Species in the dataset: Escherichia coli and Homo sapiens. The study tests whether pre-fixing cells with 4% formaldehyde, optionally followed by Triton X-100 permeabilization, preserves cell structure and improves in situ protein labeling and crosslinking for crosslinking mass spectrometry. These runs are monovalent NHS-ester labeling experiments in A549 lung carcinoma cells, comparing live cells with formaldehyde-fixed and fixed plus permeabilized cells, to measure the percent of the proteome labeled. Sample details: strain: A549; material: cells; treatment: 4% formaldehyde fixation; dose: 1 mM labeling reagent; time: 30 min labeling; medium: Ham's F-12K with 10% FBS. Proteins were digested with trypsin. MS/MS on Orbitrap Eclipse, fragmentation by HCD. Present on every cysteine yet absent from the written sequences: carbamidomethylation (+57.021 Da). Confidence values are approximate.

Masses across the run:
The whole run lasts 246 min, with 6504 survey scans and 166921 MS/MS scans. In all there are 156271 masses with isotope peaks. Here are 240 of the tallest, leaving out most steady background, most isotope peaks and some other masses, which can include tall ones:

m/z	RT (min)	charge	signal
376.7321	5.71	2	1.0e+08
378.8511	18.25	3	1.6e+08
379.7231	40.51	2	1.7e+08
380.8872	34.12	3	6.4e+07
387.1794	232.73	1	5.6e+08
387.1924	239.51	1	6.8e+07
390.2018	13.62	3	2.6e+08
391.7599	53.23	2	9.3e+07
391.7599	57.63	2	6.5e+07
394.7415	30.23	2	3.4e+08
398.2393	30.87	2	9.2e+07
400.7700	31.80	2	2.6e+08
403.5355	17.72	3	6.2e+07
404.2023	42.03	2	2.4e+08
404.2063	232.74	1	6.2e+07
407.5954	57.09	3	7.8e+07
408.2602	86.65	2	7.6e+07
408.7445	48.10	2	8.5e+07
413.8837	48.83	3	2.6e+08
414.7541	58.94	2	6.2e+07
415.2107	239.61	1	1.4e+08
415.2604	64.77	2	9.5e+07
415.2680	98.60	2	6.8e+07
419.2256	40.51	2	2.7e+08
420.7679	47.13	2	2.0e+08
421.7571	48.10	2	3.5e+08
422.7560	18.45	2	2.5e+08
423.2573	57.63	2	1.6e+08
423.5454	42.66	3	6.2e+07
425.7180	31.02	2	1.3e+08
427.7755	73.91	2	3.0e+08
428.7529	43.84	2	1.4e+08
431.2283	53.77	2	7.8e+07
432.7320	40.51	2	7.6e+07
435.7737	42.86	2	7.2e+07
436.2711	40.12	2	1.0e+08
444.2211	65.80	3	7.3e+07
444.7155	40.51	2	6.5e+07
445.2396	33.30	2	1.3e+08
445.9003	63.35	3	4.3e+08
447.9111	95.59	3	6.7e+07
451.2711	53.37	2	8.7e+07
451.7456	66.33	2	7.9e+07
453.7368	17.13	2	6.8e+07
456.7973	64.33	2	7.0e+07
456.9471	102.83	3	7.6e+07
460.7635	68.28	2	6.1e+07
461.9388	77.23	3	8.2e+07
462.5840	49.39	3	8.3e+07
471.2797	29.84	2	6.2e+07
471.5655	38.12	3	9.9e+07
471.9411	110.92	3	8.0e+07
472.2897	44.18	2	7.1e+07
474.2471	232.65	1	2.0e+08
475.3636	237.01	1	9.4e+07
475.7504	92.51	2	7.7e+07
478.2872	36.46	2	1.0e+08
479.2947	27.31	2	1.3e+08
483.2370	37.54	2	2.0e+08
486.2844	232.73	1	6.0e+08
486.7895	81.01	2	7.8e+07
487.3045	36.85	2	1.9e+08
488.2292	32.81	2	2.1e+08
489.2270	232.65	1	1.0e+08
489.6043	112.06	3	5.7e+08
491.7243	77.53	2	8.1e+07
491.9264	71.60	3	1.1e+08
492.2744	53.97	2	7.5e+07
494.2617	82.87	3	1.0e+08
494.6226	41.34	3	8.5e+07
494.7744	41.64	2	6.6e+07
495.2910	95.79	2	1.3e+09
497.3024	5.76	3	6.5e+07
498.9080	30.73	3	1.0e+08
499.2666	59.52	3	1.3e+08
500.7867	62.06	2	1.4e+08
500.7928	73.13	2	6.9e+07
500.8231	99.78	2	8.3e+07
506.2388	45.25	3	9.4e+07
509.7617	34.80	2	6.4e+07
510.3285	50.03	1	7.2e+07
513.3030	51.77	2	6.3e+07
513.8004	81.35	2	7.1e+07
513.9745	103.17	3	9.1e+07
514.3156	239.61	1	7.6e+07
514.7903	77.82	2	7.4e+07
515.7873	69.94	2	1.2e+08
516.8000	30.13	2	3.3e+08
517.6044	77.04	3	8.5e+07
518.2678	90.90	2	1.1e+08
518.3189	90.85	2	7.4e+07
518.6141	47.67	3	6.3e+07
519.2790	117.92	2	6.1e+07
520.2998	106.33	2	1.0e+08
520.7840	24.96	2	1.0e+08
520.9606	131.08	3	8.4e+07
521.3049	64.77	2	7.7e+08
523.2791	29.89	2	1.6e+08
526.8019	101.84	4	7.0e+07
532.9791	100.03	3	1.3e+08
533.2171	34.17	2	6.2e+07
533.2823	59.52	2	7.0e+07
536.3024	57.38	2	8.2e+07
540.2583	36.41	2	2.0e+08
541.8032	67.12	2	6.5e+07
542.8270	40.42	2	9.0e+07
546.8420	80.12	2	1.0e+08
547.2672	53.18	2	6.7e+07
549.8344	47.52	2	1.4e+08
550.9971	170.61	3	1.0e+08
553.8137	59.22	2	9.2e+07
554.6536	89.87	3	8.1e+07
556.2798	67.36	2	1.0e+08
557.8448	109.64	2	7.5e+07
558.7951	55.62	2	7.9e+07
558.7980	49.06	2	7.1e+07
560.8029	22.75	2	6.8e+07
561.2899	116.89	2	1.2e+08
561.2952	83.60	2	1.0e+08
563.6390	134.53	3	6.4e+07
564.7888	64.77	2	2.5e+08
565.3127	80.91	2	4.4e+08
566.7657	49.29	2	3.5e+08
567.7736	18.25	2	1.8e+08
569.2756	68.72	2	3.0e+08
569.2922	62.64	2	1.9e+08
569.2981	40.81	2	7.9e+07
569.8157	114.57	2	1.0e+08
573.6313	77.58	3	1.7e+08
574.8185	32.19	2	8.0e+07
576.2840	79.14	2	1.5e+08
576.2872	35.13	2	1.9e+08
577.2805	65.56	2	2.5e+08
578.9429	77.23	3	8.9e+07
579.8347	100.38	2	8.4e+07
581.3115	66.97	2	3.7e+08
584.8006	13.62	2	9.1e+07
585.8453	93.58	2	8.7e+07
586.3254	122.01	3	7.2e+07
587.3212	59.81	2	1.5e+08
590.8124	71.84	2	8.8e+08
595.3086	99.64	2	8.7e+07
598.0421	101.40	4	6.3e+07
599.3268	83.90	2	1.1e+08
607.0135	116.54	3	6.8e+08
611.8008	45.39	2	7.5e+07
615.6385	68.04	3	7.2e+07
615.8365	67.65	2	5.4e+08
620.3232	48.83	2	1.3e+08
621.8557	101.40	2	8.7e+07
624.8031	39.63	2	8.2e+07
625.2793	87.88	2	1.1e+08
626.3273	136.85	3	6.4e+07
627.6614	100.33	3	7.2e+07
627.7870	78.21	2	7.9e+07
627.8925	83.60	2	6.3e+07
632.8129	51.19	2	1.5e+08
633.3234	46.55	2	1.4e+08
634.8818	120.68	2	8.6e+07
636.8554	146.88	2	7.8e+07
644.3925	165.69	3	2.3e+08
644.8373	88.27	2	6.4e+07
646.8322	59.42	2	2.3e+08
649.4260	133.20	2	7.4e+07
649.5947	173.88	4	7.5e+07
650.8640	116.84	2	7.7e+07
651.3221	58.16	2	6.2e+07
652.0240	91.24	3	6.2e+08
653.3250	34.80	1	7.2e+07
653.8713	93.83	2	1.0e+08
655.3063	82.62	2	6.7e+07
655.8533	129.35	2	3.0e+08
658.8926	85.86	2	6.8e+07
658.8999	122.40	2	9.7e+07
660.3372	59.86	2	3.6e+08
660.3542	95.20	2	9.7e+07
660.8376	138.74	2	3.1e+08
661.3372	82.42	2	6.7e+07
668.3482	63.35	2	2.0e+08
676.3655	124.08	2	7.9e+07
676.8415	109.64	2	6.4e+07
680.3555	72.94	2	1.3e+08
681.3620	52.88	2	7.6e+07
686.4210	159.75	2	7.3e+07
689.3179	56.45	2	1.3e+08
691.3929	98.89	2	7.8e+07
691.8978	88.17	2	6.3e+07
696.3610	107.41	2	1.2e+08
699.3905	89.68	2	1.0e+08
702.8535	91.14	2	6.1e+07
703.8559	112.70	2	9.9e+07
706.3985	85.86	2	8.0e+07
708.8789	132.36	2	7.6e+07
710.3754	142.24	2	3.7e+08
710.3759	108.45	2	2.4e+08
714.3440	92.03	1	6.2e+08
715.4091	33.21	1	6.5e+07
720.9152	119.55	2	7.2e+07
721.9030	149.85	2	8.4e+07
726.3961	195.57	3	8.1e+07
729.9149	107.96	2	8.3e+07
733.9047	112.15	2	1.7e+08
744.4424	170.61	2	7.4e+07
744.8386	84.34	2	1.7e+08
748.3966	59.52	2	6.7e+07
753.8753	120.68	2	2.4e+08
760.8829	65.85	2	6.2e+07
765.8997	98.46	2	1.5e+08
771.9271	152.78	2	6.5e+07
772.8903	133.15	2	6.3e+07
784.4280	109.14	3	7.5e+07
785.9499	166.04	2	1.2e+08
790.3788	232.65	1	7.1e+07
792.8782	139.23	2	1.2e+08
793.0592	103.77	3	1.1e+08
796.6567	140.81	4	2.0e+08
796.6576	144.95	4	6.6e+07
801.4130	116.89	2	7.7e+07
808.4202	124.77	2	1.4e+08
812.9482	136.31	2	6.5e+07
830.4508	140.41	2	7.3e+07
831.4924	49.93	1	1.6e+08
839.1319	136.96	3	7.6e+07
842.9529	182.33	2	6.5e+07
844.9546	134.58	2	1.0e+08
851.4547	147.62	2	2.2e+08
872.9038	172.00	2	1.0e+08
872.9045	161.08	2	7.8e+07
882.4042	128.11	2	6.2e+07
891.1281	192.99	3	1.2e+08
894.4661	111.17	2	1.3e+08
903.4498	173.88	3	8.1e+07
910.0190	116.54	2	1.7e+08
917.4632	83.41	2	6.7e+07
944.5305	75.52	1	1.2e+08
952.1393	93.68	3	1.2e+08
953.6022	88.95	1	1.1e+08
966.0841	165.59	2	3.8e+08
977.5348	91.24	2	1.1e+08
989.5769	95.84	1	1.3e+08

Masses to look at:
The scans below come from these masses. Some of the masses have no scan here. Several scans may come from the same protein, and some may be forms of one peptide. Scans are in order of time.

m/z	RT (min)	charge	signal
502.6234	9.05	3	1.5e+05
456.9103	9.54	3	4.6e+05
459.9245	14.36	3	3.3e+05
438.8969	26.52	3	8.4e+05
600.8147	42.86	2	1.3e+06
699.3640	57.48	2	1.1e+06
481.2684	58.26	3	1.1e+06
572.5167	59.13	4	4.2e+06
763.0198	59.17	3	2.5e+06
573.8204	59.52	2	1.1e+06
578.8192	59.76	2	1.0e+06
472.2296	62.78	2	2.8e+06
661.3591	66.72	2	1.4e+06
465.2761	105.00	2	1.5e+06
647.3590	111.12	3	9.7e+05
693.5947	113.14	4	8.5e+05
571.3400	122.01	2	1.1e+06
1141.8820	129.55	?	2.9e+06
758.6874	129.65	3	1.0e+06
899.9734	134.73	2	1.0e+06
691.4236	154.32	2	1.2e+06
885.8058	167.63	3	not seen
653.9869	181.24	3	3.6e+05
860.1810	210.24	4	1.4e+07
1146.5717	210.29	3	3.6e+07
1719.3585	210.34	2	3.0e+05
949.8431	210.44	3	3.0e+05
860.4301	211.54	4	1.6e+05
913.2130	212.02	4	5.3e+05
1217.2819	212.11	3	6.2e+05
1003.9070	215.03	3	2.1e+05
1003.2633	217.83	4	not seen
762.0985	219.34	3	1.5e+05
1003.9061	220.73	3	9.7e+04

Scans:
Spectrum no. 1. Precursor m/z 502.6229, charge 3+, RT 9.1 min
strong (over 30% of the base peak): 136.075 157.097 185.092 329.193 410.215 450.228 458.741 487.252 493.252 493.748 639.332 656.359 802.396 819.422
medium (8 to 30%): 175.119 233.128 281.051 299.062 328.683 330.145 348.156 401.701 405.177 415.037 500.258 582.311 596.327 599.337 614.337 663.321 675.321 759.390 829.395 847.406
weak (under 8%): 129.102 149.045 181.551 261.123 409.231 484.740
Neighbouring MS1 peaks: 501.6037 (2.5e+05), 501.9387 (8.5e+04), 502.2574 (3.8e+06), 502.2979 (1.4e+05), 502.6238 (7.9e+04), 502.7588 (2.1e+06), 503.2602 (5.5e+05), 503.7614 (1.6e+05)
Best candidate: no reliable match

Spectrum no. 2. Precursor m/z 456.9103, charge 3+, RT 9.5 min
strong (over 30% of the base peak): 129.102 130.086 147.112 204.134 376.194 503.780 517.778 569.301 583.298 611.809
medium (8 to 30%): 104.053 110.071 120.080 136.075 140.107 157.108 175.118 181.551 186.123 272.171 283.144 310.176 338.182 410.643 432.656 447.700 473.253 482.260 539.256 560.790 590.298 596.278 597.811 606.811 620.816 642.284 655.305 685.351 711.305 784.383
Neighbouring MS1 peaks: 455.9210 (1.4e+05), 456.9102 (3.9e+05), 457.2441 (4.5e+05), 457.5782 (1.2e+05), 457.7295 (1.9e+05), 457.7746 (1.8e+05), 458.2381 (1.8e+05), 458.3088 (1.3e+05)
Best candidate: RPAGGRPSPSAMGK
Match confidence: fairly confident, 90%
Fragment matches: {"y1": 147.11, "y2": 204.13, "y6": 590.30, "y13^2": 606.81, "b10^2": 482.26, "b11^2": 517.78, "b12^2": 583.30, "b13^2": 611.81, "y1-18": 129.10, "y1-17": 130.09, "y2-18": 186.12, "y13-18^2": 597.81, "b10-18^2": 473.25, "immonium M": 104.05}

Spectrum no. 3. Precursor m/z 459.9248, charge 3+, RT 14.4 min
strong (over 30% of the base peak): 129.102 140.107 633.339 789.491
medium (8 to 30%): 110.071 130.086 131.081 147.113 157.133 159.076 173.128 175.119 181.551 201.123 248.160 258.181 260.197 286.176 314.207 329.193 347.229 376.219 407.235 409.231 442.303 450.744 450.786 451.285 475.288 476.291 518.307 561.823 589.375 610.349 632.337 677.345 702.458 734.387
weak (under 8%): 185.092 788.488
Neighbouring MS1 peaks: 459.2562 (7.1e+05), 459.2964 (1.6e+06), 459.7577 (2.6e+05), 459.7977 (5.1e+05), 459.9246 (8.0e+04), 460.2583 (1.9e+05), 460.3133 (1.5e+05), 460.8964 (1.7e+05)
Best candidate: SAPSTGGVK[Propionyl]KPHR
Match confidence: doubtful, 25%
Alternatives: SAPSTGGVKK[Propionyl]PHR, doubtful, 10%
These differ only in where the modification sits.
Fragment matches, taking the likeliest candidate: {"y1": 175.12, "y3": 409.23, "y9^2": 518.31, "y10^2": 561.82, "y11^2": 610.35, "y11^3": 407.24, "b2": 159.08, "a2": 131.08, "immonium H": 110.07}

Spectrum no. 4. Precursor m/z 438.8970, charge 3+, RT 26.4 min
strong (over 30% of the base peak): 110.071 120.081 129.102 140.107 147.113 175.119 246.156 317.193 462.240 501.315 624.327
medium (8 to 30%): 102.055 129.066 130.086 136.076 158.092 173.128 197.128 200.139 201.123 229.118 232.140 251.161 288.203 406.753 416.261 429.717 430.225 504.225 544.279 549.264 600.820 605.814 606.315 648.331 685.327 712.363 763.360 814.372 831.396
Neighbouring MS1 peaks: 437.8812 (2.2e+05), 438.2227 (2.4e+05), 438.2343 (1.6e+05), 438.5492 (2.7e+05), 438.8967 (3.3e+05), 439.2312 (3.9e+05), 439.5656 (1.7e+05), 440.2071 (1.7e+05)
Best candidate: NLREDGEK[Propionyl]AAR
Match confidence: fairly confident, 90%
Fragment matches: {"y1": 175.12, "y2": 246.16, "y3": 317.19, "y4": 501.32, "y4^2": 251.16, "y9^2": 544.28, "y10^2": 600.82, "b6": 685.33, "b7": 814.37, "y1-17": 158.09, "a2": 200.14, "immonium E": 102.06}

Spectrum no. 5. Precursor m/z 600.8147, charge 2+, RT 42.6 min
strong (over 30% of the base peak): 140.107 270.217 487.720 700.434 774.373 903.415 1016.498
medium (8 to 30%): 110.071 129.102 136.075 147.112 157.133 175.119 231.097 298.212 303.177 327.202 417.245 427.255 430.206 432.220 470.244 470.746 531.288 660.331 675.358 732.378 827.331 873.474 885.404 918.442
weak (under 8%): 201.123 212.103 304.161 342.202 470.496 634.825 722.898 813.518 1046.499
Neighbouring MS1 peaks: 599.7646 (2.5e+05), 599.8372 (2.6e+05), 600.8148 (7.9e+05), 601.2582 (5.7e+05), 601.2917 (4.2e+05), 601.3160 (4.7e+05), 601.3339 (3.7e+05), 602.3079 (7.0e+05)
Best candidate: K[Propionyl]LENEVEQR
Match confidence: fairly confident, 90%
Fragment matches: {"y1": 175.12, "y2": 303.18, "y3": 432.22, "y4": 531.29, "y5": 660.33, "y6": 774.37, "y7": 903.42, "y8": 1016.50, "b2": 298.21, "b3": 427.26, "y7-18": 885.40, "a1": 157.13, "a2": 270.22}

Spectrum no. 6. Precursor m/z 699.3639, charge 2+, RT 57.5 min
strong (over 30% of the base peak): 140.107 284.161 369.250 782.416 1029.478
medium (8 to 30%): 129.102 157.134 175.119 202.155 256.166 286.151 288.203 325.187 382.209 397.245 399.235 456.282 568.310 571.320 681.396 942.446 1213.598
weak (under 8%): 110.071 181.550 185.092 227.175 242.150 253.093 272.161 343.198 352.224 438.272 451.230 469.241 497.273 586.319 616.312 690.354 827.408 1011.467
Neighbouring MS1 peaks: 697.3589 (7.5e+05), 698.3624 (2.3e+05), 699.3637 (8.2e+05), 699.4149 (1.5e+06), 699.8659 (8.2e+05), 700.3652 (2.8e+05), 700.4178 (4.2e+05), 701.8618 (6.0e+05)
Best candidate: K[Propionyl]K[Propionyl]SCPNPGEIR
Match confidence: leaning, 80%
Alternatives: [Propionyl]-KK[Propionyl]SCPNPGEIR, doubtful, 10%
These differ only in where the modification sits.
Fragment matches, taking the likeliest candidate: {"y1": 175.12, "y2": 288.20, "y5": 571.32, "y7": 782.42, "y8": 942.45, "y9": 1029.48, "y10": 1213.60, "b2": 369.25, "b3": 456.28, "b4": 616.31, "b6": 827.41, "y3-18": 399.24, "y9-18": 1011.47, "b2-17": 352.22, "b3-18": 438.27, "a1": 157.13, "parent-18^2": 690.35, "K[Propionyl]S internal": 272.16}

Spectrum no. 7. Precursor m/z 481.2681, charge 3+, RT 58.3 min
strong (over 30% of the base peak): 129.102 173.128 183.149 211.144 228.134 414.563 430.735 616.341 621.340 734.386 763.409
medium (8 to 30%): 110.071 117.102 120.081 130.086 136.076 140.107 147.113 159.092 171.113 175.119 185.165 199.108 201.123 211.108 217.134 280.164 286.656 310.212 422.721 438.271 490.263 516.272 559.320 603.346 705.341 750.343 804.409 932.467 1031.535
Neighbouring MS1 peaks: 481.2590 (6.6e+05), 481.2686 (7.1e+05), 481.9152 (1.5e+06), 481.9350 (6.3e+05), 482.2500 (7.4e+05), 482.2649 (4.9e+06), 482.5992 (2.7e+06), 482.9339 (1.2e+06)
Best candidate: SLPLVQVDEKGEK
Match confidence: confident, 99%
Fragment matches: {"y1": 147.11, "y6": 705.34, "y7": 804.41, "y8": 932.47, "y9": 1031.54, "y9^2": 516.27, "y11^2": 621.34, "y11^3": 414.56, "b2": 201.12, "y1-18": 129.10, "y1-17": 130.09, "y5-18^2": 286.66, "b3-18": 280.16, "a2": 173.13, "PLV internal": 310.21, "PLVQ internal": 438.27}

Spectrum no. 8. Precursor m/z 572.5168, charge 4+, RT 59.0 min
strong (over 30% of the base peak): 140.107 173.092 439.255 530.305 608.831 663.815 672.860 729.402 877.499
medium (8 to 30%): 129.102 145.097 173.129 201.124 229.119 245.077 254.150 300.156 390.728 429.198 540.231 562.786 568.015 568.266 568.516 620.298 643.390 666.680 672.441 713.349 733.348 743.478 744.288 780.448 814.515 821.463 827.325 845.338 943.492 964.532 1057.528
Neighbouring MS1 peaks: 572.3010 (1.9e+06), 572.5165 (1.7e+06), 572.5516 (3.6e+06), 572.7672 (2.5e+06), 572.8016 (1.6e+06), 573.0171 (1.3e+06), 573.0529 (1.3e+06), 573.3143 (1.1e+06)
Best candidate: QMEKDETVSDCSPHIANIGR
Match confidence: fairly confident, 90%
Fragment matches: {"y5": 530.31, "y6": 643.39, "y7": 780.45, "y7^2": 390.73, "y8": 877.50, "y8^2": 439.26, "y9": 964.53, "y10^2": 562.79, "y11^2": 620.30, "y12^2": 663.82, "y13^2": 713.35, "b6-17": 744.29, "b7-17": 845.34, "parent-18^4": 568.02, "parent-17^4": 568.27, "TV-28 internal": 173.13, "TV internal": 201.12, "DE internal": 245.08, "parent-17^4 M+1": 568.52}

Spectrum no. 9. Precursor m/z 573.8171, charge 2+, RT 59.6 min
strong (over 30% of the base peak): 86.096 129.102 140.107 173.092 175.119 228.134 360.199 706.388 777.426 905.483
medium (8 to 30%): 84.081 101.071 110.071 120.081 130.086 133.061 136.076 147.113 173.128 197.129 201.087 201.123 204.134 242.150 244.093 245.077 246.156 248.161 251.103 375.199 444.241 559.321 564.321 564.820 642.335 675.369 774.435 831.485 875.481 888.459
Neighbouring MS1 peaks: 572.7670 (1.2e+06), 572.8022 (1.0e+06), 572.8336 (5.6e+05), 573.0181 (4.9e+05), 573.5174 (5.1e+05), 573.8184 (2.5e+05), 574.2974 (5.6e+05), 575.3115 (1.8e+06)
Best candidate: AAVQAFK[Propionyl]EAR
Match confidence: fairly confident, 90%
Fragment matches: {"y1": 175.12, "y2": 246.16, "y3": 375.20, "y4": 559.32, "y5": 706.39, "y6": 777.43, "y7": 905.48, "b3": 242.15, "y7-17": 888.46, "y7-18^2": 444.24, "immonium Q": 101.07, "immonium F": 120.08}

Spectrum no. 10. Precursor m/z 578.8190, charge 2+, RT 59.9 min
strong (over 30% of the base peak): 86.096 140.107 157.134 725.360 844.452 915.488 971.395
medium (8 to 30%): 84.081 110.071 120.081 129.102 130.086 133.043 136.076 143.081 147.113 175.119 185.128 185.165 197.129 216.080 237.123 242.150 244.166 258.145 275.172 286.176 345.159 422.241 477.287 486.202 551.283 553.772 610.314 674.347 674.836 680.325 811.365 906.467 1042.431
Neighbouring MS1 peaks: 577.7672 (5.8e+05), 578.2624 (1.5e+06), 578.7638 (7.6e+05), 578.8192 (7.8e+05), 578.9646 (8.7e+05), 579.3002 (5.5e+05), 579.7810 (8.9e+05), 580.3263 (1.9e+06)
Best candidate: AAVAGLDK[Propionyl]AER
Match confidence: fairly confident, 90%
Fragment matches: {"y1": 175.12, "y5": 674.35, "y7": 844.45, "y8": 915.49, "b2": 143.08, "b3": 242.15, "immonium L/I": 86.10}

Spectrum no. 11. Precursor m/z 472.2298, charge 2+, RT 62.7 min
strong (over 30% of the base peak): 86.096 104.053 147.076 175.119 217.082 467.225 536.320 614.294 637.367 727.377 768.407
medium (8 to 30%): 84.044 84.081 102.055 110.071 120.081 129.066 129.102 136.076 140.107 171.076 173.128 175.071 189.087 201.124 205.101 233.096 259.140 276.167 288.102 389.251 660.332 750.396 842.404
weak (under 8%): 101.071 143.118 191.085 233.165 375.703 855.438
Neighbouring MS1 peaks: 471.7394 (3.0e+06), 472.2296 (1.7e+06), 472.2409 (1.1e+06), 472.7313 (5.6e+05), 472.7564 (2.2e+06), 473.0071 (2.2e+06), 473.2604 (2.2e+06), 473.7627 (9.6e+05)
Best candidate: TDLFYER
Match confidence: confident, 99%
Fragment matches: {"y1": 175.12, "y3": 467.23, "y4": 614.29, "y5": 727.38, "y6": 842.40, "b2": 217.08, "a2": 189.09, "immonium E-18": 84.04, "immonium L/I": 86.10, "immonium E": 102.06, "immonium F": 120.08, "immonium Y": 136.08}
Apparently also in the isolation window: SSMTFLTR (2+, m/z 471.74): b2 175.07, y2 276.17, y3 389.25, y4 536.32, y5 637.37, y6 768.41, y7 855.44

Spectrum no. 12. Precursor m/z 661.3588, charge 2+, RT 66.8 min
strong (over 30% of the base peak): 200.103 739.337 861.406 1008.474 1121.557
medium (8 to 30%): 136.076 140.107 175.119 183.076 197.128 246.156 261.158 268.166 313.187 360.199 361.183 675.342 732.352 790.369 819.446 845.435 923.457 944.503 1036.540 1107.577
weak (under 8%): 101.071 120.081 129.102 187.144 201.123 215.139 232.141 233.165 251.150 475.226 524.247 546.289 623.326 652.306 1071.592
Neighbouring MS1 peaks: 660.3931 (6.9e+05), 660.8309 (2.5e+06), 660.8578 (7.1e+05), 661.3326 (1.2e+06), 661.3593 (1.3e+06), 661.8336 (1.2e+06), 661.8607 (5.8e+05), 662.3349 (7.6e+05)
Best candidate: ITALK[Propionyl]SQYEGR
Match confidence: fairly confident, 90%
Fragment matches: {"y1": 175.12, "y2": 232.14, "y3": 361.18, "y4": 524.25, "y5": 652.31, "y6": 739.34, "y7": 923.46, "y8": 1036.54, "y9": 1107.58, "b2": 215.14, "b2-18": 197.13, "b3-18": 268.17, "b8-17": 944.50, "a2": 187.14, "immonium Q": 101.07, "immonium Y": 136.08}

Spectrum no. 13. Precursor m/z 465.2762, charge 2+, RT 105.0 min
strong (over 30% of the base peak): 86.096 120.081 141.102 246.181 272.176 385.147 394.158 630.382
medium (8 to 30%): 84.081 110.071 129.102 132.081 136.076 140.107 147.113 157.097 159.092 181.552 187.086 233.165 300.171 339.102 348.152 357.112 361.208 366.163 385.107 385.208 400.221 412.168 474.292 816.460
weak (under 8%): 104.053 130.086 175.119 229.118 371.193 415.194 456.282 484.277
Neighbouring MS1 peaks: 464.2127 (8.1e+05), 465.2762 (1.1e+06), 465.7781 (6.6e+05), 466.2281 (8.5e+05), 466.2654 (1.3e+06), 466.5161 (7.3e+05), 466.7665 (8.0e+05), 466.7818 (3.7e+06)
Best candidate: LWGVIDVK
Match confidence: confident, 99%
Fragment matches: {"y1": 147.11, "y2": 246.18, "y3": 361.21, "y4": 474.29, "y6": 630.38, "y7": 816.46, "b2": 300.17, "y1-18": 129.10, "y1-17": 130.09, "y4-18": 456.28, "y7-17^2": 400.22, "a2": 272.18, "GV internal": 157.10, "ID internal": 229.12, "GVID internal": 385.21, "immonium K-17": 84.08, "immonium L/I": 86.10, "immonium W": 159.09}

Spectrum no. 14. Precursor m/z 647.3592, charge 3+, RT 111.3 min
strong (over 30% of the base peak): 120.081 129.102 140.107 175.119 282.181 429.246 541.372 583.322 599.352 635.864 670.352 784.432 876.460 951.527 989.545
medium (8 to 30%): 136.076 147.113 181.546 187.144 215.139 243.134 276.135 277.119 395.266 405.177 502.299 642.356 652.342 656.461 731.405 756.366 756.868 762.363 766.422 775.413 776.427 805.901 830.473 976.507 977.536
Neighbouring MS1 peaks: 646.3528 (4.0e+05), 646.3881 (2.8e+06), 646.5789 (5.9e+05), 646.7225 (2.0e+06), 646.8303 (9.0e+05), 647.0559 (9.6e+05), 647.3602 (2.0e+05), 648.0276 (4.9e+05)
Best candidate: REPSLSPK[Propionyl]LTCLQNLK
Match confidence: tentative, 40%
Fragment matches: {"y1": 147.11, "y4": 502.30, "y6": 775.41, "y7": 876.46, "y8": 989.55, "y10^2": 635.86, "b5": 583.32, "b6": 670.35, "b8": 951.53, "y1-18": 129.10, "b6-18": 652.34, "a6": 642.36, "PK[Propionyl]L internal": 395.27}

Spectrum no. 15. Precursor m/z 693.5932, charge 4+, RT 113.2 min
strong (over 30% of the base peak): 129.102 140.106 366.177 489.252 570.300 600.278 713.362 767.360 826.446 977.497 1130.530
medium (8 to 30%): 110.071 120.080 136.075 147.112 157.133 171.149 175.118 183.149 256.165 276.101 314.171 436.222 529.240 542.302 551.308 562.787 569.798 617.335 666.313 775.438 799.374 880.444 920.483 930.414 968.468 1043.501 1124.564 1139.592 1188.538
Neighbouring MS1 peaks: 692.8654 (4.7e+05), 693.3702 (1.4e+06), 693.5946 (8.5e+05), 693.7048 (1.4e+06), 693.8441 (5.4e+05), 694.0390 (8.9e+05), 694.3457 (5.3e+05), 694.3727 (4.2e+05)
Best candidate: AIQDHLLEVEQSKDQMEKEMLEK
Match confidence: tentative, 60%
Fragment matches: {"y1": 147.11, "b8": 920.48, "y1-18": 129.10, "a2": 157.13, "immonium H": 110.07}

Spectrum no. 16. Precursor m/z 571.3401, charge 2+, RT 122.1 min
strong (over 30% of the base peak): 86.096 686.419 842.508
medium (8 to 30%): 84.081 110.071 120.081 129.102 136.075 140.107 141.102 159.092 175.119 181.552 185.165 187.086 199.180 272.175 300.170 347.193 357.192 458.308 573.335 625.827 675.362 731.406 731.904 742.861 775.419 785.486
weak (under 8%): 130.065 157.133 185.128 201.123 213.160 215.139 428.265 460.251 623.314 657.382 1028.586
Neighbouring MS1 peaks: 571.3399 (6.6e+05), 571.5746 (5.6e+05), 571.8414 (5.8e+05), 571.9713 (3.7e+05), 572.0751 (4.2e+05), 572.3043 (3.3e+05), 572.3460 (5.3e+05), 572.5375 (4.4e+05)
Relative to scan 13, the neutral mass is about 212.13 Da heavier. The peaks in common include scan 13's b2. Shifted by that mass: that scan's y2 to 458.31 (y3 here), y3 to 573.34 (y4 here), y4 to 686.42 (y5 here), y6 to 842.51 (y7 here), y7 to 1028.59 (y8 here).
Best candidate: LWGVIDVK[Propionyl]R
Match confidence: fairly confident, 90%
Fragment matches: {"y1": 175.12, "y3": 458.31, "y4": 573.34, "y5": 686.42, "y6": 785.49, "y7": 842.51, "y8": 1028.59, "b2": 300.17, "b3": 357.19, "a2": 272.18, "VI-28 internal": 185.17, "VI internal": 213.16, "immonium L/I": 86.10, "immonium W": 159.09}

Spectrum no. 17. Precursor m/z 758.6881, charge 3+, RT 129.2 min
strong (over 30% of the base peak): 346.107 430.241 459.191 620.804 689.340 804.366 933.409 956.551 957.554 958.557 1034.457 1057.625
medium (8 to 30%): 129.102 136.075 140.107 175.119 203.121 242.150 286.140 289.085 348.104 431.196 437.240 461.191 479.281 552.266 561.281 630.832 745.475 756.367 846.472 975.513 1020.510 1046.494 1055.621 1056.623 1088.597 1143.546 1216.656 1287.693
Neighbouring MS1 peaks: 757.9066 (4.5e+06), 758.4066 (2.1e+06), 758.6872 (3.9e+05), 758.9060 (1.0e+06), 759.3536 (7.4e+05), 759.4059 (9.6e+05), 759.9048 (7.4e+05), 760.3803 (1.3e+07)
Best candidate: SPWSNK[Propionyl]YDPPLEDGAMPSAR
Match confidence: fairly confident, 85%
Fragment matches: {"y1": 175.12, "y4": 430.24, "y5": 561.28, "y7": 689.34, "y8": 804.37, "y9": 933.41, "y10": 1046.49, "y11": 1143.55, "y12^2": 620.80, "b6": 756.37, "b8": 1034.46, "PPLE internal": 437.24, "PPLED internal": 552.27, "immonium Y": 136.08}

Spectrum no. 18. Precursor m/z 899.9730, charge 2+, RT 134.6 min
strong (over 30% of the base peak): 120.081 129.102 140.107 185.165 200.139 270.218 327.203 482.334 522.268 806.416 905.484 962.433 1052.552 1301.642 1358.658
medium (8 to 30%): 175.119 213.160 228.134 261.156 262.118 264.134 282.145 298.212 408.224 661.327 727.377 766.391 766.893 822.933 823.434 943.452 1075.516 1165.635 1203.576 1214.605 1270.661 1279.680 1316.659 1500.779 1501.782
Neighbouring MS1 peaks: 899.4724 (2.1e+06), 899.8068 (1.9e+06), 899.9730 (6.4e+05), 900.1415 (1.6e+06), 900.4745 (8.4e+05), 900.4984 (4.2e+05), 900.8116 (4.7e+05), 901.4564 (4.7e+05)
Best candidate: IVNLGSSK[Propionyl]TDLFYER at M+1
Match confidence: fairly confident, 90%
Fragment matches: {"y1": 175.12, "y5": 727.38, "y7": 943.45, "y9": 1214.61, "y10": 1301.64, "y11": 1358.66, "b2": 213.16, "b3": 327.20, "a2": 185.17, "immonium F": 120.08}

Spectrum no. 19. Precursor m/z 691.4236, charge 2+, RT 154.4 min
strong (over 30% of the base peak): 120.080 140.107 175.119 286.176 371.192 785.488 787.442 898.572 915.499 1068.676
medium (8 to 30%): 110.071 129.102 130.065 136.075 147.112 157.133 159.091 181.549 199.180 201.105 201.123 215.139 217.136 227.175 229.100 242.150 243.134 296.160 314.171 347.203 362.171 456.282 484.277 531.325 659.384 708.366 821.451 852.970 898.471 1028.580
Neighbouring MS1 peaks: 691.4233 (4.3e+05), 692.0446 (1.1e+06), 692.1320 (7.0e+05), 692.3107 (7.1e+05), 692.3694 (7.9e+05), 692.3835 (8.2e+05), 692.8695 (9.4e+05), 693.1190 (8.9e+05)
Best candidate: K[Propionyl]EGLLGLQNLLK
Match confidence: tentative, 40%
Fragment matches: {"y1": 147.11, "y7": 785.49, "y8": 898.57, "y10": 1068.68, "b2": 314.17, "b3": 371.19, "b4": 484.28, "y1-18": 129.10, "b2-18": 296.16, "a1": 157.13, "a2": 286.18, "a4": 456.28}

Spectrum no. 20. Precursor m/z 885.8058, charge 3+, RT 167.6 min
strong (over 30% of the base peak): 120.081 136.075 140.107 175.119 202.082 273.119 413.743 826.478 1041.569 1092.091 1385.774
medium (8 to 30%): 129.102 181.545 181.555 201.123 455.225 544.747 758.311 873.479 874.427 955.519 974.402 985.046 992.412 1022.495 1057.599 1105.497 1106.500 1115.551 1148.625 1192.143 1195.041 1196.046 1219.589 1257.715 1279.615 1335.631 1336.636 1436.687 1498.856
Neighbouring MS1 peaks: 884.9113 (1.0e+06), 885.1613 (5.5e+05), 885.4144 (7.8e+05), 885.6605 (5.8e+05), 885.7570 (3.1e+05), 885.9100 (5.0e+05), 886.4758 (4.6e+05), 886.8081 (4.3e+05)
Best candidate: SNASLTNNQNLIQSLK[Propionyl]EDLNKVR
Match confidence: fairly confident, 85%
Fragment matches: {"y1": 175.12, "y7": 873.48, "y8": 1057.60, "y10": 1257.72, "y11": 1385.77, "y12": 1498.86, "y17^2": 1041.57, "y18^2": 1092.09, "y19^2": 1148.63, "y20^2": 1192.14, "b2": 202.08, "b3": 273.12, "b5-18": 455.23}

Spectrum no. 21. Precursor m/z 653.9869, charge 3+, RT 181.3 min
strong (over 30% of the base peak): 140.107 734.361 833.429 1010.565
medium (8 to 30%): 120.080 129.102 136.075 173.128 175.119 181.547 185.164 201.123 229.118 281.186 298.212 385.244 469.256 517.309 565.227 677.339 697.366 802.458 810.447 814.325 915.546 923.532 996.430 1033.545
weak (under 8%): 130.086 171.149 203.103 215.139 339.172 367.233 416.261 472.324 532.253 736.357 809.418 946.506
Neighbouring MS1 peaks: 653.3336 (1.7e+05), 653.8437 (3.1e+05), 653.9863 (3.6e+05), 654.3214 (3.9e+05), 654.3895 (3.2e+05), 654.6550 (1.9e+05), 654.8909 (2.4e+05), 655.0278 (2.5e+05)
Best candidate: TTDFSDFLSIVGCTK[Propionyl]GR
Match confidence: fairly confident, 90%
Fragment matches: {"y1": 175.12, "y3": 416.26, "y4": 517.31, "y5": 677.34, "y5^2": 339.17, "y6": 734.36, "y7": 833.43, "y8": 946.51, "y9": 1033.55, "b2": 203.10, "b7": 814.33, "b9-18": 996.43, "immonium F": 120.08}

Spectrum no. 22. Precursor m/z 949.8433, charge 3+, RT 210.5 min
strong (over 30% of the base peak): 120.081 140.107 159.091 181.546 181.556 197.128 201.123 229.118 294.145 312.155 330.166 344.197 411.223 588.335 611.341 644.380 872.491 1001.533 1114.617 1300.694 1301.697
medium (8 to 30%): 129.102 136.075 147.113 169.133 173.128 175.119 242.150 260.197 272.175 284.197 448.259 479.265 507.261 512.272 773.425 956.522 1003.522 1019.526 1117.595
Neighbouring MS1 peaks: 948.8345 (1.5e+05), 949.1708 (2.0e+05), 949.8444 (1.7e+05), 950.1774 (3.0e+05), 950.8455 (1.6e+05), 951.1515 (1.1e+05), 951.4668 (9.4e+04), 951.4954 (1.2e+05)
Best candidate: EVTVPVFYPTEK[Propionyl]VWLEVEPVGMLK at M+2
Match confidence: tentative, 40%
Fragment matches: {"y1": 147.11, "y2": 260.20, "y4": 448.26, "y6": 644.38, "y7": 773.43, "y8": 872.49, "y9": 1001.53, "y10": 1114.62, "y11": 1300.69, "b2": 229.12, "b3": 330.17, "y1-18": 129.10, "b3-18": 312.16, "b4-18": 411.22, "a2": 201.12, "VP-28 internal": 169.13, "VP internal": 197.13, "K[Propionyl]V internal": 284.20, "PVF internal": 344.20, "PVFY internal": 507.26, "PTEK[Propionyl] internal": 512.27, "PTEK[Propionyl]V internal": 611.34, "immonium F": 120.08, "immonium Y": 136.08, "immonium W": 159.09, "y11 M+1": 1301.70}

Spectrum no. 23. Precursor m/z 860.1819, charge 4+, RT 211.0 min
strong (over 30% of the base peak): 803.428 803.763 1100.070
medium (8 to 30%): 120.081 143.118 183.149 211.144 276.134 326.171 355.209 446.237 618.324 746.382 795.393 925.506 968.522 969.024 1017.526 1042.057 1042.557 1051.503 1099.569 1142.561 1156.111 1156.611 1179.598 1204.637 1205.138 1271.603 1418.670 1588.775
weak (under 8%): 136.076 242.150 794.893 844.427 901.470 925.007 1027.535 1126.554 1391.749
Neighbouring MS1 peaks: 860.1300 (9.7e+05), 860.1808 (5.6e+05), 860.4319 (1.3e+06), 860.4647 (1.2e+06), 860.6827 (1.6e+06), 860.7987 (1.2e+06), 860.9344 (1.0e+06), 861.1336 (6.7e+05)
Best candidate: FQSAAIGALQEASEAYLVGLFEDTNLCAIHAK
Match confidence: fairly confident, 90%
Fragment matches: {"y3": 355.21, "y9": 1027.54, "y10": 1142.56, "y11": 1271.60, "y12": 1418.67, "y14": 1588.78, "y14^2": 794.89, "y15^2": 844.43, "b2": 276.13, "b6": 618.32, "b8": 746.38, "AIG internal": 242.15, "immonium F": 120.08, "immonium Y": 136.08, "y14^2 M+1": 795.39}
Apparently also in the isolation window: GIPLDFSSSLGIIVKDFETIGQNK (3+, m/z 860.13): y4 446.24, b10 1017.53, y9 1051.50, y10 1179.60, y12 1391.75

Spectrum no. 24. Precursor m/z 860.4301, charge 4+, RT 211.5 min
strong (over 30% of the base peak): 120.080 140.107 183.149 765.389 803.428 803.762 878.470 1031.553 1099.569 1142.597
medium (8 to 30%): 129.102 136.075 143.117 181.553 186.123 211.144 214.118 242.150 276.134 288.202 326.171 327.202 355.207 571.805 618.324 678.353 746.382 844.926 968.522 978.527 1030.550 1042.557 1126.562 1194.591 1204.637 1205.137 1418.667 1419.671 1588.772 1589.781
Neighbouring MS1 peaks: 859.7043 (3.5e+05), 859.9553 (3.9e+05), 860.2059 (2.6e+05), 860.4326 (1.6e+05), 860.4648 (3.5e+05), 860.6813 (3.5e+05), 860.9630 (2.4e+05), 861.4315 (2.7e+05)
Compared with scan 23, the neutral mass is about 0.99 Da heavier. Shared peaks include scan 23's b2, b6, b8 and y3. Shifted by that mass, divided by the ion's charge: scan 23's y12 to 1419.67, y14 to 1589.78, y15^2 to 844.93.
Best candidate: FQSAAIGALQEASEAYLVGLFEDTN[Deamidated]LCAIHAK
Match confidence: leaning, 65%
Alternatives: FQSAAIGALQEASEAYLVGLFEDTNLCAIHAK at M+1, doubtful, 5%
The 1 Da shift has two readings: isotope or deamidation.
Fragment matches, taking the likeliest candidate: {"y3": 355.21, "y12": 1419.67, "y14": 1589.78, "y15^2": 844.93, "y20^2": 1126.56, "b2": 276.13, "b6": 618.32, "b8": 746.38, "y1-18": 129.10, "immonium F": 120.08, "immonium Y": 136.08}

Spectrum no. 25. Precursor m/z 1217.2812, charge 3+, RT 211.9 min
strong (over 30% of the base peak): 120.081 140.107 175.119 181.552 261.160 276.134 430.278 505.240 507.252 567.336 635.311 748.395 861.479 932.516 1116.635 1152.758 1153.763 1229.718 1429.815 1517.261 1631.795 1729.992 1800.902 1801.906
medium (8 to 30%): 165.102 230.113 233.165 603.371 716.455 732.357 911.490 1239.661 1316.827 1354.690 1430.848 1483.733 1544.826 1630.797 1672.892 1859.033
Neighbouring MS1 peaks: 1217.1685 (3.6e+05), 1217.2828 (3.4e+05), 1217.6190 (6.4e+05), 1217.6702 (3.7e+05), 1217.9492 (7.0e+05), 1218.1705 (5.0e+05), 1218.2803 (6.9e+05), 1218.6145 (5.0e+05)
Best candidate: FQSAAIGALQEASEAYLVGLFEDTNLCAIHAK[Propionyl]R
Match confidence: tentative, 40%
Fragment matches: {"y1": 175.12, "y3": 430.28, "y4": 567.34, "y7": 911.49, "y10": 1239.66, "y11": 1354.69, "y12": 1483.73, "y13": 1630.80, "y15": 1800.90, "b2": 276.13, "b5": 505.24, "SAA internal": 230.11, "immonium F": 120.08, "y13 M+1": 1631.80, "y15 M+1": 1801.91}

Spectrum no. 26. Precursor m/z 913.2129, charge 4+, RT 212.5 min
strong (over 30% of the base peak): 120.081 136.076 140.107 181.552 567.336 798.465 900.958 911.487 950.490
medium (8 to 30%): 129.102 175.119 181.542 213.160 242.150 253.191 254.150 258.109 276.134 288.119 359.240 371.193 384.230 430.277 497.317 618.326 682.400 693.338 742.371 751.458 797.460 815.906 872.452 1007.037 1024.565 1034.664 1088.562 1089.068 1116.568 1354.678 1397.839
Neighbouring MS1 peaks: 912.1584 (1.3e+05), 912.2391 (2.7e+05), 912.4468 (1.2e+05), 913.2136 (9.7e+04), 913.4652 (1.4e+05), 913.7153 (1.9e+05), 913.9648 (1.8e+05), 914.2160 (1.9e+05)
Against scan 23, the neutral mass is about 212.12 Da heavier. The peaks in common include scan 23's b2 and b6. Shifted by that mass, divided by the ion's charge: scan 23's y3 to 567.34 (y4 here), y10 to 1354.68 (y11 here), y14^2 to 900.96 (y15^2 here), y15^2 to 950.49 (y16^2 here).
Best candidate: FQSAAIGALQEASEAYLVGLFEDTNLCAIHAK[Propionyl]R
Match confidence: fairly confident, 90%
Fragment matches: {"y1": 175.12, "y2": 359.24, "y3": 430.28, "y4": 567.34, "y6": 751.46, "y7": 911.49, "y8": 1024.57, "y11": 1354.68, "y12^2": 742.37, "y13^2": 815.91, "y14^2": 872.45, "y15^2": 900.96, "y16^2": 950.49, "y17^2": 1007.04, "y18^2": 1088.56, "b2": 276.13, "b6": 618.33, "b11": 1116.57, "LV internal": 213.16, "LQ internal": 242.15, "QE internal": 258.11, "EAS internal": 288.12, "LQE internal": 371.19, "immonium F": 120.08, "immonium Y": 136.08, "y18^2 M+1": 1089.07}

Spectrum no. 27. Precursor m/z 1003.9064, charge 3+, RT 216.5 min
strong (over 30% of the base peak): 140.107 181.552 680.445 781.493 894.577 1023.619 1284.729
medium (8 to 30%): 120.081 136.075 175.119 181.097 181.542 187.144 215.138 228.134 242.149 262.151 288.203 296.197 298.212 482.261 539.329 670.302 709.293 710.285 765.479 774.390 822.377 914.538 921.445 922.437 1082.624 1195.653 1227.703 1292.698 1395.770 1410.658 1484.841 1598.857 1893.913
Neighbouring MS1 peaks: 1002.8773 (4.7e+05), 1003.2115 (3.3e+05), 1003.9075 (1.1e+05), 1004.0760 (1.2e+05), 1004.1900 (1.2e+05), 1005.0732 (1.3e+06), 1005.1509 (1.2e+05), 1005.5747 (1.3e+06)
Best candidate: LSSLIIGPSKERTLSADASVNTLPVVVSR
Match confidence: tentative, 60%
Fragment matches: {"y1": 175.12, "y2": 262.15, "b8": 781.49}

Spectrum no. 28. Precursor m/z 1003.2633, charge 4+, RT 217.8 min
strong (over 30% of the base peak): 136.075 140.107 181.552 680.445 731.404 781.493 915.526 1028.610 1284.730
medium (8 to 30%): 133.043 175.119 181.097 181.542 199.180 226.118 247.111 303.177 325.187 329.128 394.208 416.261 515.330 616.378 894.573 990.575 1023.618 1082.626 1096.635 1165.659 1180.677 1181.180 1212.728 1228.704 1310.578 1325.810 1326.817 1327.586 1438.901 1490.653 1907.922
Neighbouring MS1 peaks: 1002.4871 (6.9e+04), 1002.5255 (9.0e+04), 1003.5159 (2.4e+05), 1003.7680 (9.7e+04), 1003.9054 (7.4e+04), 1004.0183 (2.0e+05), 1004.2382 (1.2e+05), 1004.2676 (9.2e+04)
Best candidate: LLEGDGGPNTGGMGAYCPAPQVSNDLLLK[Propionyl]IK[Propionyl]DTVLQR
Match confidence: tentative, 40%
Fragment matches: {"y1": 175.12, "y2": 303.18, "y3": 416.26, "y4": 515.33, "y5": 616.38, "y6": 731.40, "y7": 915.53, "y8": 1028.61, "y9": 1212.73, "y10": 1325.81, "y11": 1438.90, "y18^2": 1096.64, "y20^2": 1180.68, "b15": 1327.59, "b16": 1490.65, "b15-17": 1310.58, "a2": 199.18, "PQ internal": 226.12, "PQV internal": 325.19, "CPA internal": 329.13, "PAPQ internal": 394.21, "immonium C(cam)": 133.04, "immonium Y": 136.08, "y20^2 M+1": 1181.18, "y10 M+1": 1326.82}

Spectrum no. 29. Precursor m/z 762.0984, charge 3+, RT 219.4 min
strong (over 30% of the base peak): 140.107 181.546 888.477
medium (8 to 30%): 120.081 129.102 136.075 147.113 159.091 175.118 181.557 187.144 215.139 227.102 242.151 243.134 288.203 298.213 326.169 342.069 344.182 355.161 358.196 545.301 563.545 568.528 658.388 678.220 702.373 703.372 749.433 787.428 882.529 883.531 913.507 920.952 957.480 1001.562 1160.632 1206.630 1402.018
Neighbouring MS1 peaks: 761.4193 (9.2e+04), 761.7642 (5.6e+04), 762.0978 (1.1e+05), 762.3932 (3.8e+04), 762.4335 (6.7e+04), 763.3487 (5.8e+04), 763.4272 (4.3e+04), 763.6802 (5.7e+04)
Best candidate: ITELQLK[Propionyl]LESALTELEQLR at M+1
Match confidence: fairly confident, 90%
Fragment matches: {"y1": 175.12, "y2": 288.20, "y4": 545.30, "y5": 658.39, "y6": 787.43, "y7": 888.48, "y8": 1001.56, "b2": 215.14, "b3": 344.18, "b7": 882.53, "b3-18": 326.17, "a2": 187.14, "b7 M+1": 883.53}

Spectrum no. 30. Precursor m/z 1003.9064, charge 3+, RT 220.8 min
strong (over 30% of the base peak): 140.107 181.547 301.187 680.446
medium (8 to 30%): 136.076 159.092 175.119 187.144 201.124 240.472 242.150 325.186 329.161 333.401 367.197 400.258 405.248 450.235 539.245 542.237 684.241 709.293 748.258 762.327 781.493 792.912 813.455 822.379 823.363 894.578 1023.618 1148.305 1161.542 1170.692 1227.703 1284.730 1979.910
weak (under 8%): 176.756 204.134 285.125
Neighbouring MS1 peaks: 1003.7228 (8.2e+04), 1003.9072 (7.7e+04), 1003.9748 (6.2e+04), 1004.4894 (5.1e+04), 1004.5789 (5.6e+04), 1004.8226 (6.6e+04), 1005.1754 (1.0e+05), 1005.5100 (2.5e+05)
Best candidate: LSSLIIGPSKERTLSADASVNTLPVVVSR
Match confidence: tentative, 60%
Fragment matches: {"y1": 175.12, "y11": 1170.69, "b2": 201.12, "b8": 781.49}

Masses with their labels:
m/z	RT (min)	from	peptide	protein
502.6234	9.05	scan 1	unlabelled	-
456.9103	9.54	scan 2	RPAGGRPSPSAMGK	LARP4B
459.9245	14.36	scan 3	SAPSTGGVK[Propionyl]KPHR (only a guess)	H3-3A, if the peptide is right
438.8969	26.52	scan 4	NLREDGEK[Propionyl]AAR	GNAI1 (or a close relative)
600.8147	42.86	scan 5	K[Propionyl]LENEVEQR	TPR
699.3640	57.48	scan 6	K[Propionyl]K[Propionyl]SCPNPGEIR (site uncertain)	CD55
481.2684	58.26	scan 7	SLPLVQVDEKGEK	LARP4B
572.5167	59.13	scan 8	QMEKDETVSDCSPHIANIGR	CAPZB
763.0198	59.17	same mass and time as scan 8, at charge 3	QMEKDETVSDCSPHIANIGR	CAPZB
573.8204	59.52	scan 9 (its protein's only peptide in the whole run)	AAVQAFK[Propionyl]EAR	SRFBP1 (rests on one peptide)
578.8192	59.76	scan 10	AAVAGLDK[Propionyl]AER	GART
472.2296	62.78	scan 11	TDLFYER	PHF5A
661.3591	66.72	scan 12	ITALK[Propionyl]SQYEGR	TPR
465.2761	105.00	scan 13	LWGVIDVK	CHORDC1
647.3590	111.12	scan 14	REPSLSPK[Propionyl]LTCLQNLK (only a guess)	CD55, if the peptide is right
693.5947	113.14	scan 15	AIQDHLLEVEQSKDQMEKEMLEK (uncertain)	TPR, if the peptide is right
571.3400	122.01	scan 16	LWGVIDVK[Propionyl]R	CHORDC1
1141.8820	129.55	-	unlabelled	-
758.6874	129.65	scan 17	SPWSNK[Propionyl]YDPPLEDGAMPSAR	CAPZB
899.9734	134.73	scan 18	IVNLGSSK[Propionyl]TDLFYER at M+1	PHF5A
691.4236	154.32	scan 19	K[Propionyl]EGLLGLQNLLK (only a guess)	CLASP2 (or a close relative), if the peptide is right
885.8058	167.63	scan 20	SNASLTNNQNLIQSLK[Propionyl]EDLNKVR	TPR
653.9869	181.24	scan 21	TTDFSDFLSIVGCTK[Propionyl]GR	CHORDC1
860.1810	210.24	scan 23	FQSAAIGALQEASEAYLVGLFEDTNLCAIHAK	H3-3A
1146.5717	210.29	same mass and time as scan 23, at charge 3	FQSAAIGALQEASEAYLVGLFEDTNLCAIHAK	H3-3A
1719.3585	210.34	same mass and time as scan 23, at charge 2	FQSAAIGALQEASEAYLVGLFEDTNLCAIHAK	H3-3A
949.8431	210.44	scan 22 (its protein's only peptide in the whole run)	EVTVPVFYPTEK[Propionyl]VWLEVEPVGMLK at M+2 (only a guess)	MCAM, if the peptide is right (rests on one peptide)
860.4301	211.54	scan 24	FQSAAIGALQEASEAYLVGLFEDTN[Deamidated]LCAIHAK (uncertain)	H3-3A, if the peptide is right
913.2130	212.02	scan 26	FQSAAIGALQEASEAYLVGLFEDTNLCAIHAK[Propionyl]R	H3-3A
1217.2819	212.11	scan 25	FQSAAIGALQEASEAYLVGLFEDTNLCAIHAK[Propionyl]R (only a guess)	H3-3A, if the peptide is right
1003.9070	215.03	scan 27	LSSLIIGPSKERTLSADASVNTLPVVVSR (uncertain)	LARP4B, if the peptide is right
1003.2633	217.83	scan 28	LLEGDGGPNTGGMGAYCPAPQVSNDLLLK[Propionyl]IK[Propionyl]DTVLQR (only a guess)	GART, if the peptide is right
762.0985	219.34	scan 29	ITELQLK[Propionyl]LESALTELEQLR at M+1	TPR
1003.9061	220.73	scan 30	LSSLIIGPSKERTLSADASVNTLPVVVSR (uncertain)	LARP4B, if the peptide is right

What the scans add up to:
- Scans 2 and 7: 2 peptides of La-related protein 4B (LARP4B, Q92615). These scans cover residues 216-228 and 711-724 of its 738 residues. Scans 27 and 30 may belong here too.
- Scans 5, 12, 20 and 29: 4 peptides of Nucleoprotein TPR (TPR, P12270). These scans cover residues 576-594, 854-862, 1385-1407 and 1599-1609 of its 2363 residues. Scan 15 may belong here too.
- Scans 8 and 17: 2 peptides of F-actin-capping protein subunit beta (CAPZB, P47756). These scans cover residues 73-92 and 196-215 of its 272 residues.
- Scans 11 and 18: 2 peptides of PHD finger-like domain-containing protein 5A (PHF5A, Q7RTV0). These scans cover residues 88-102 of its 110 residues.
- Scans 13, 16 and 21: 3 peptides of Cysteine and histidine-rich domain-containing protein 1 (CHORDC1, Q9UHD1). These scans cover residues 47-63 and 282-290 of its 332 residues.
- Scans 23 and 26: 2 peptides of Histone H3.3 (H3-3A, P84243). These scans cover residues 85-117 of its 136 residues. Scans 3, 24 and 25 may belong here too.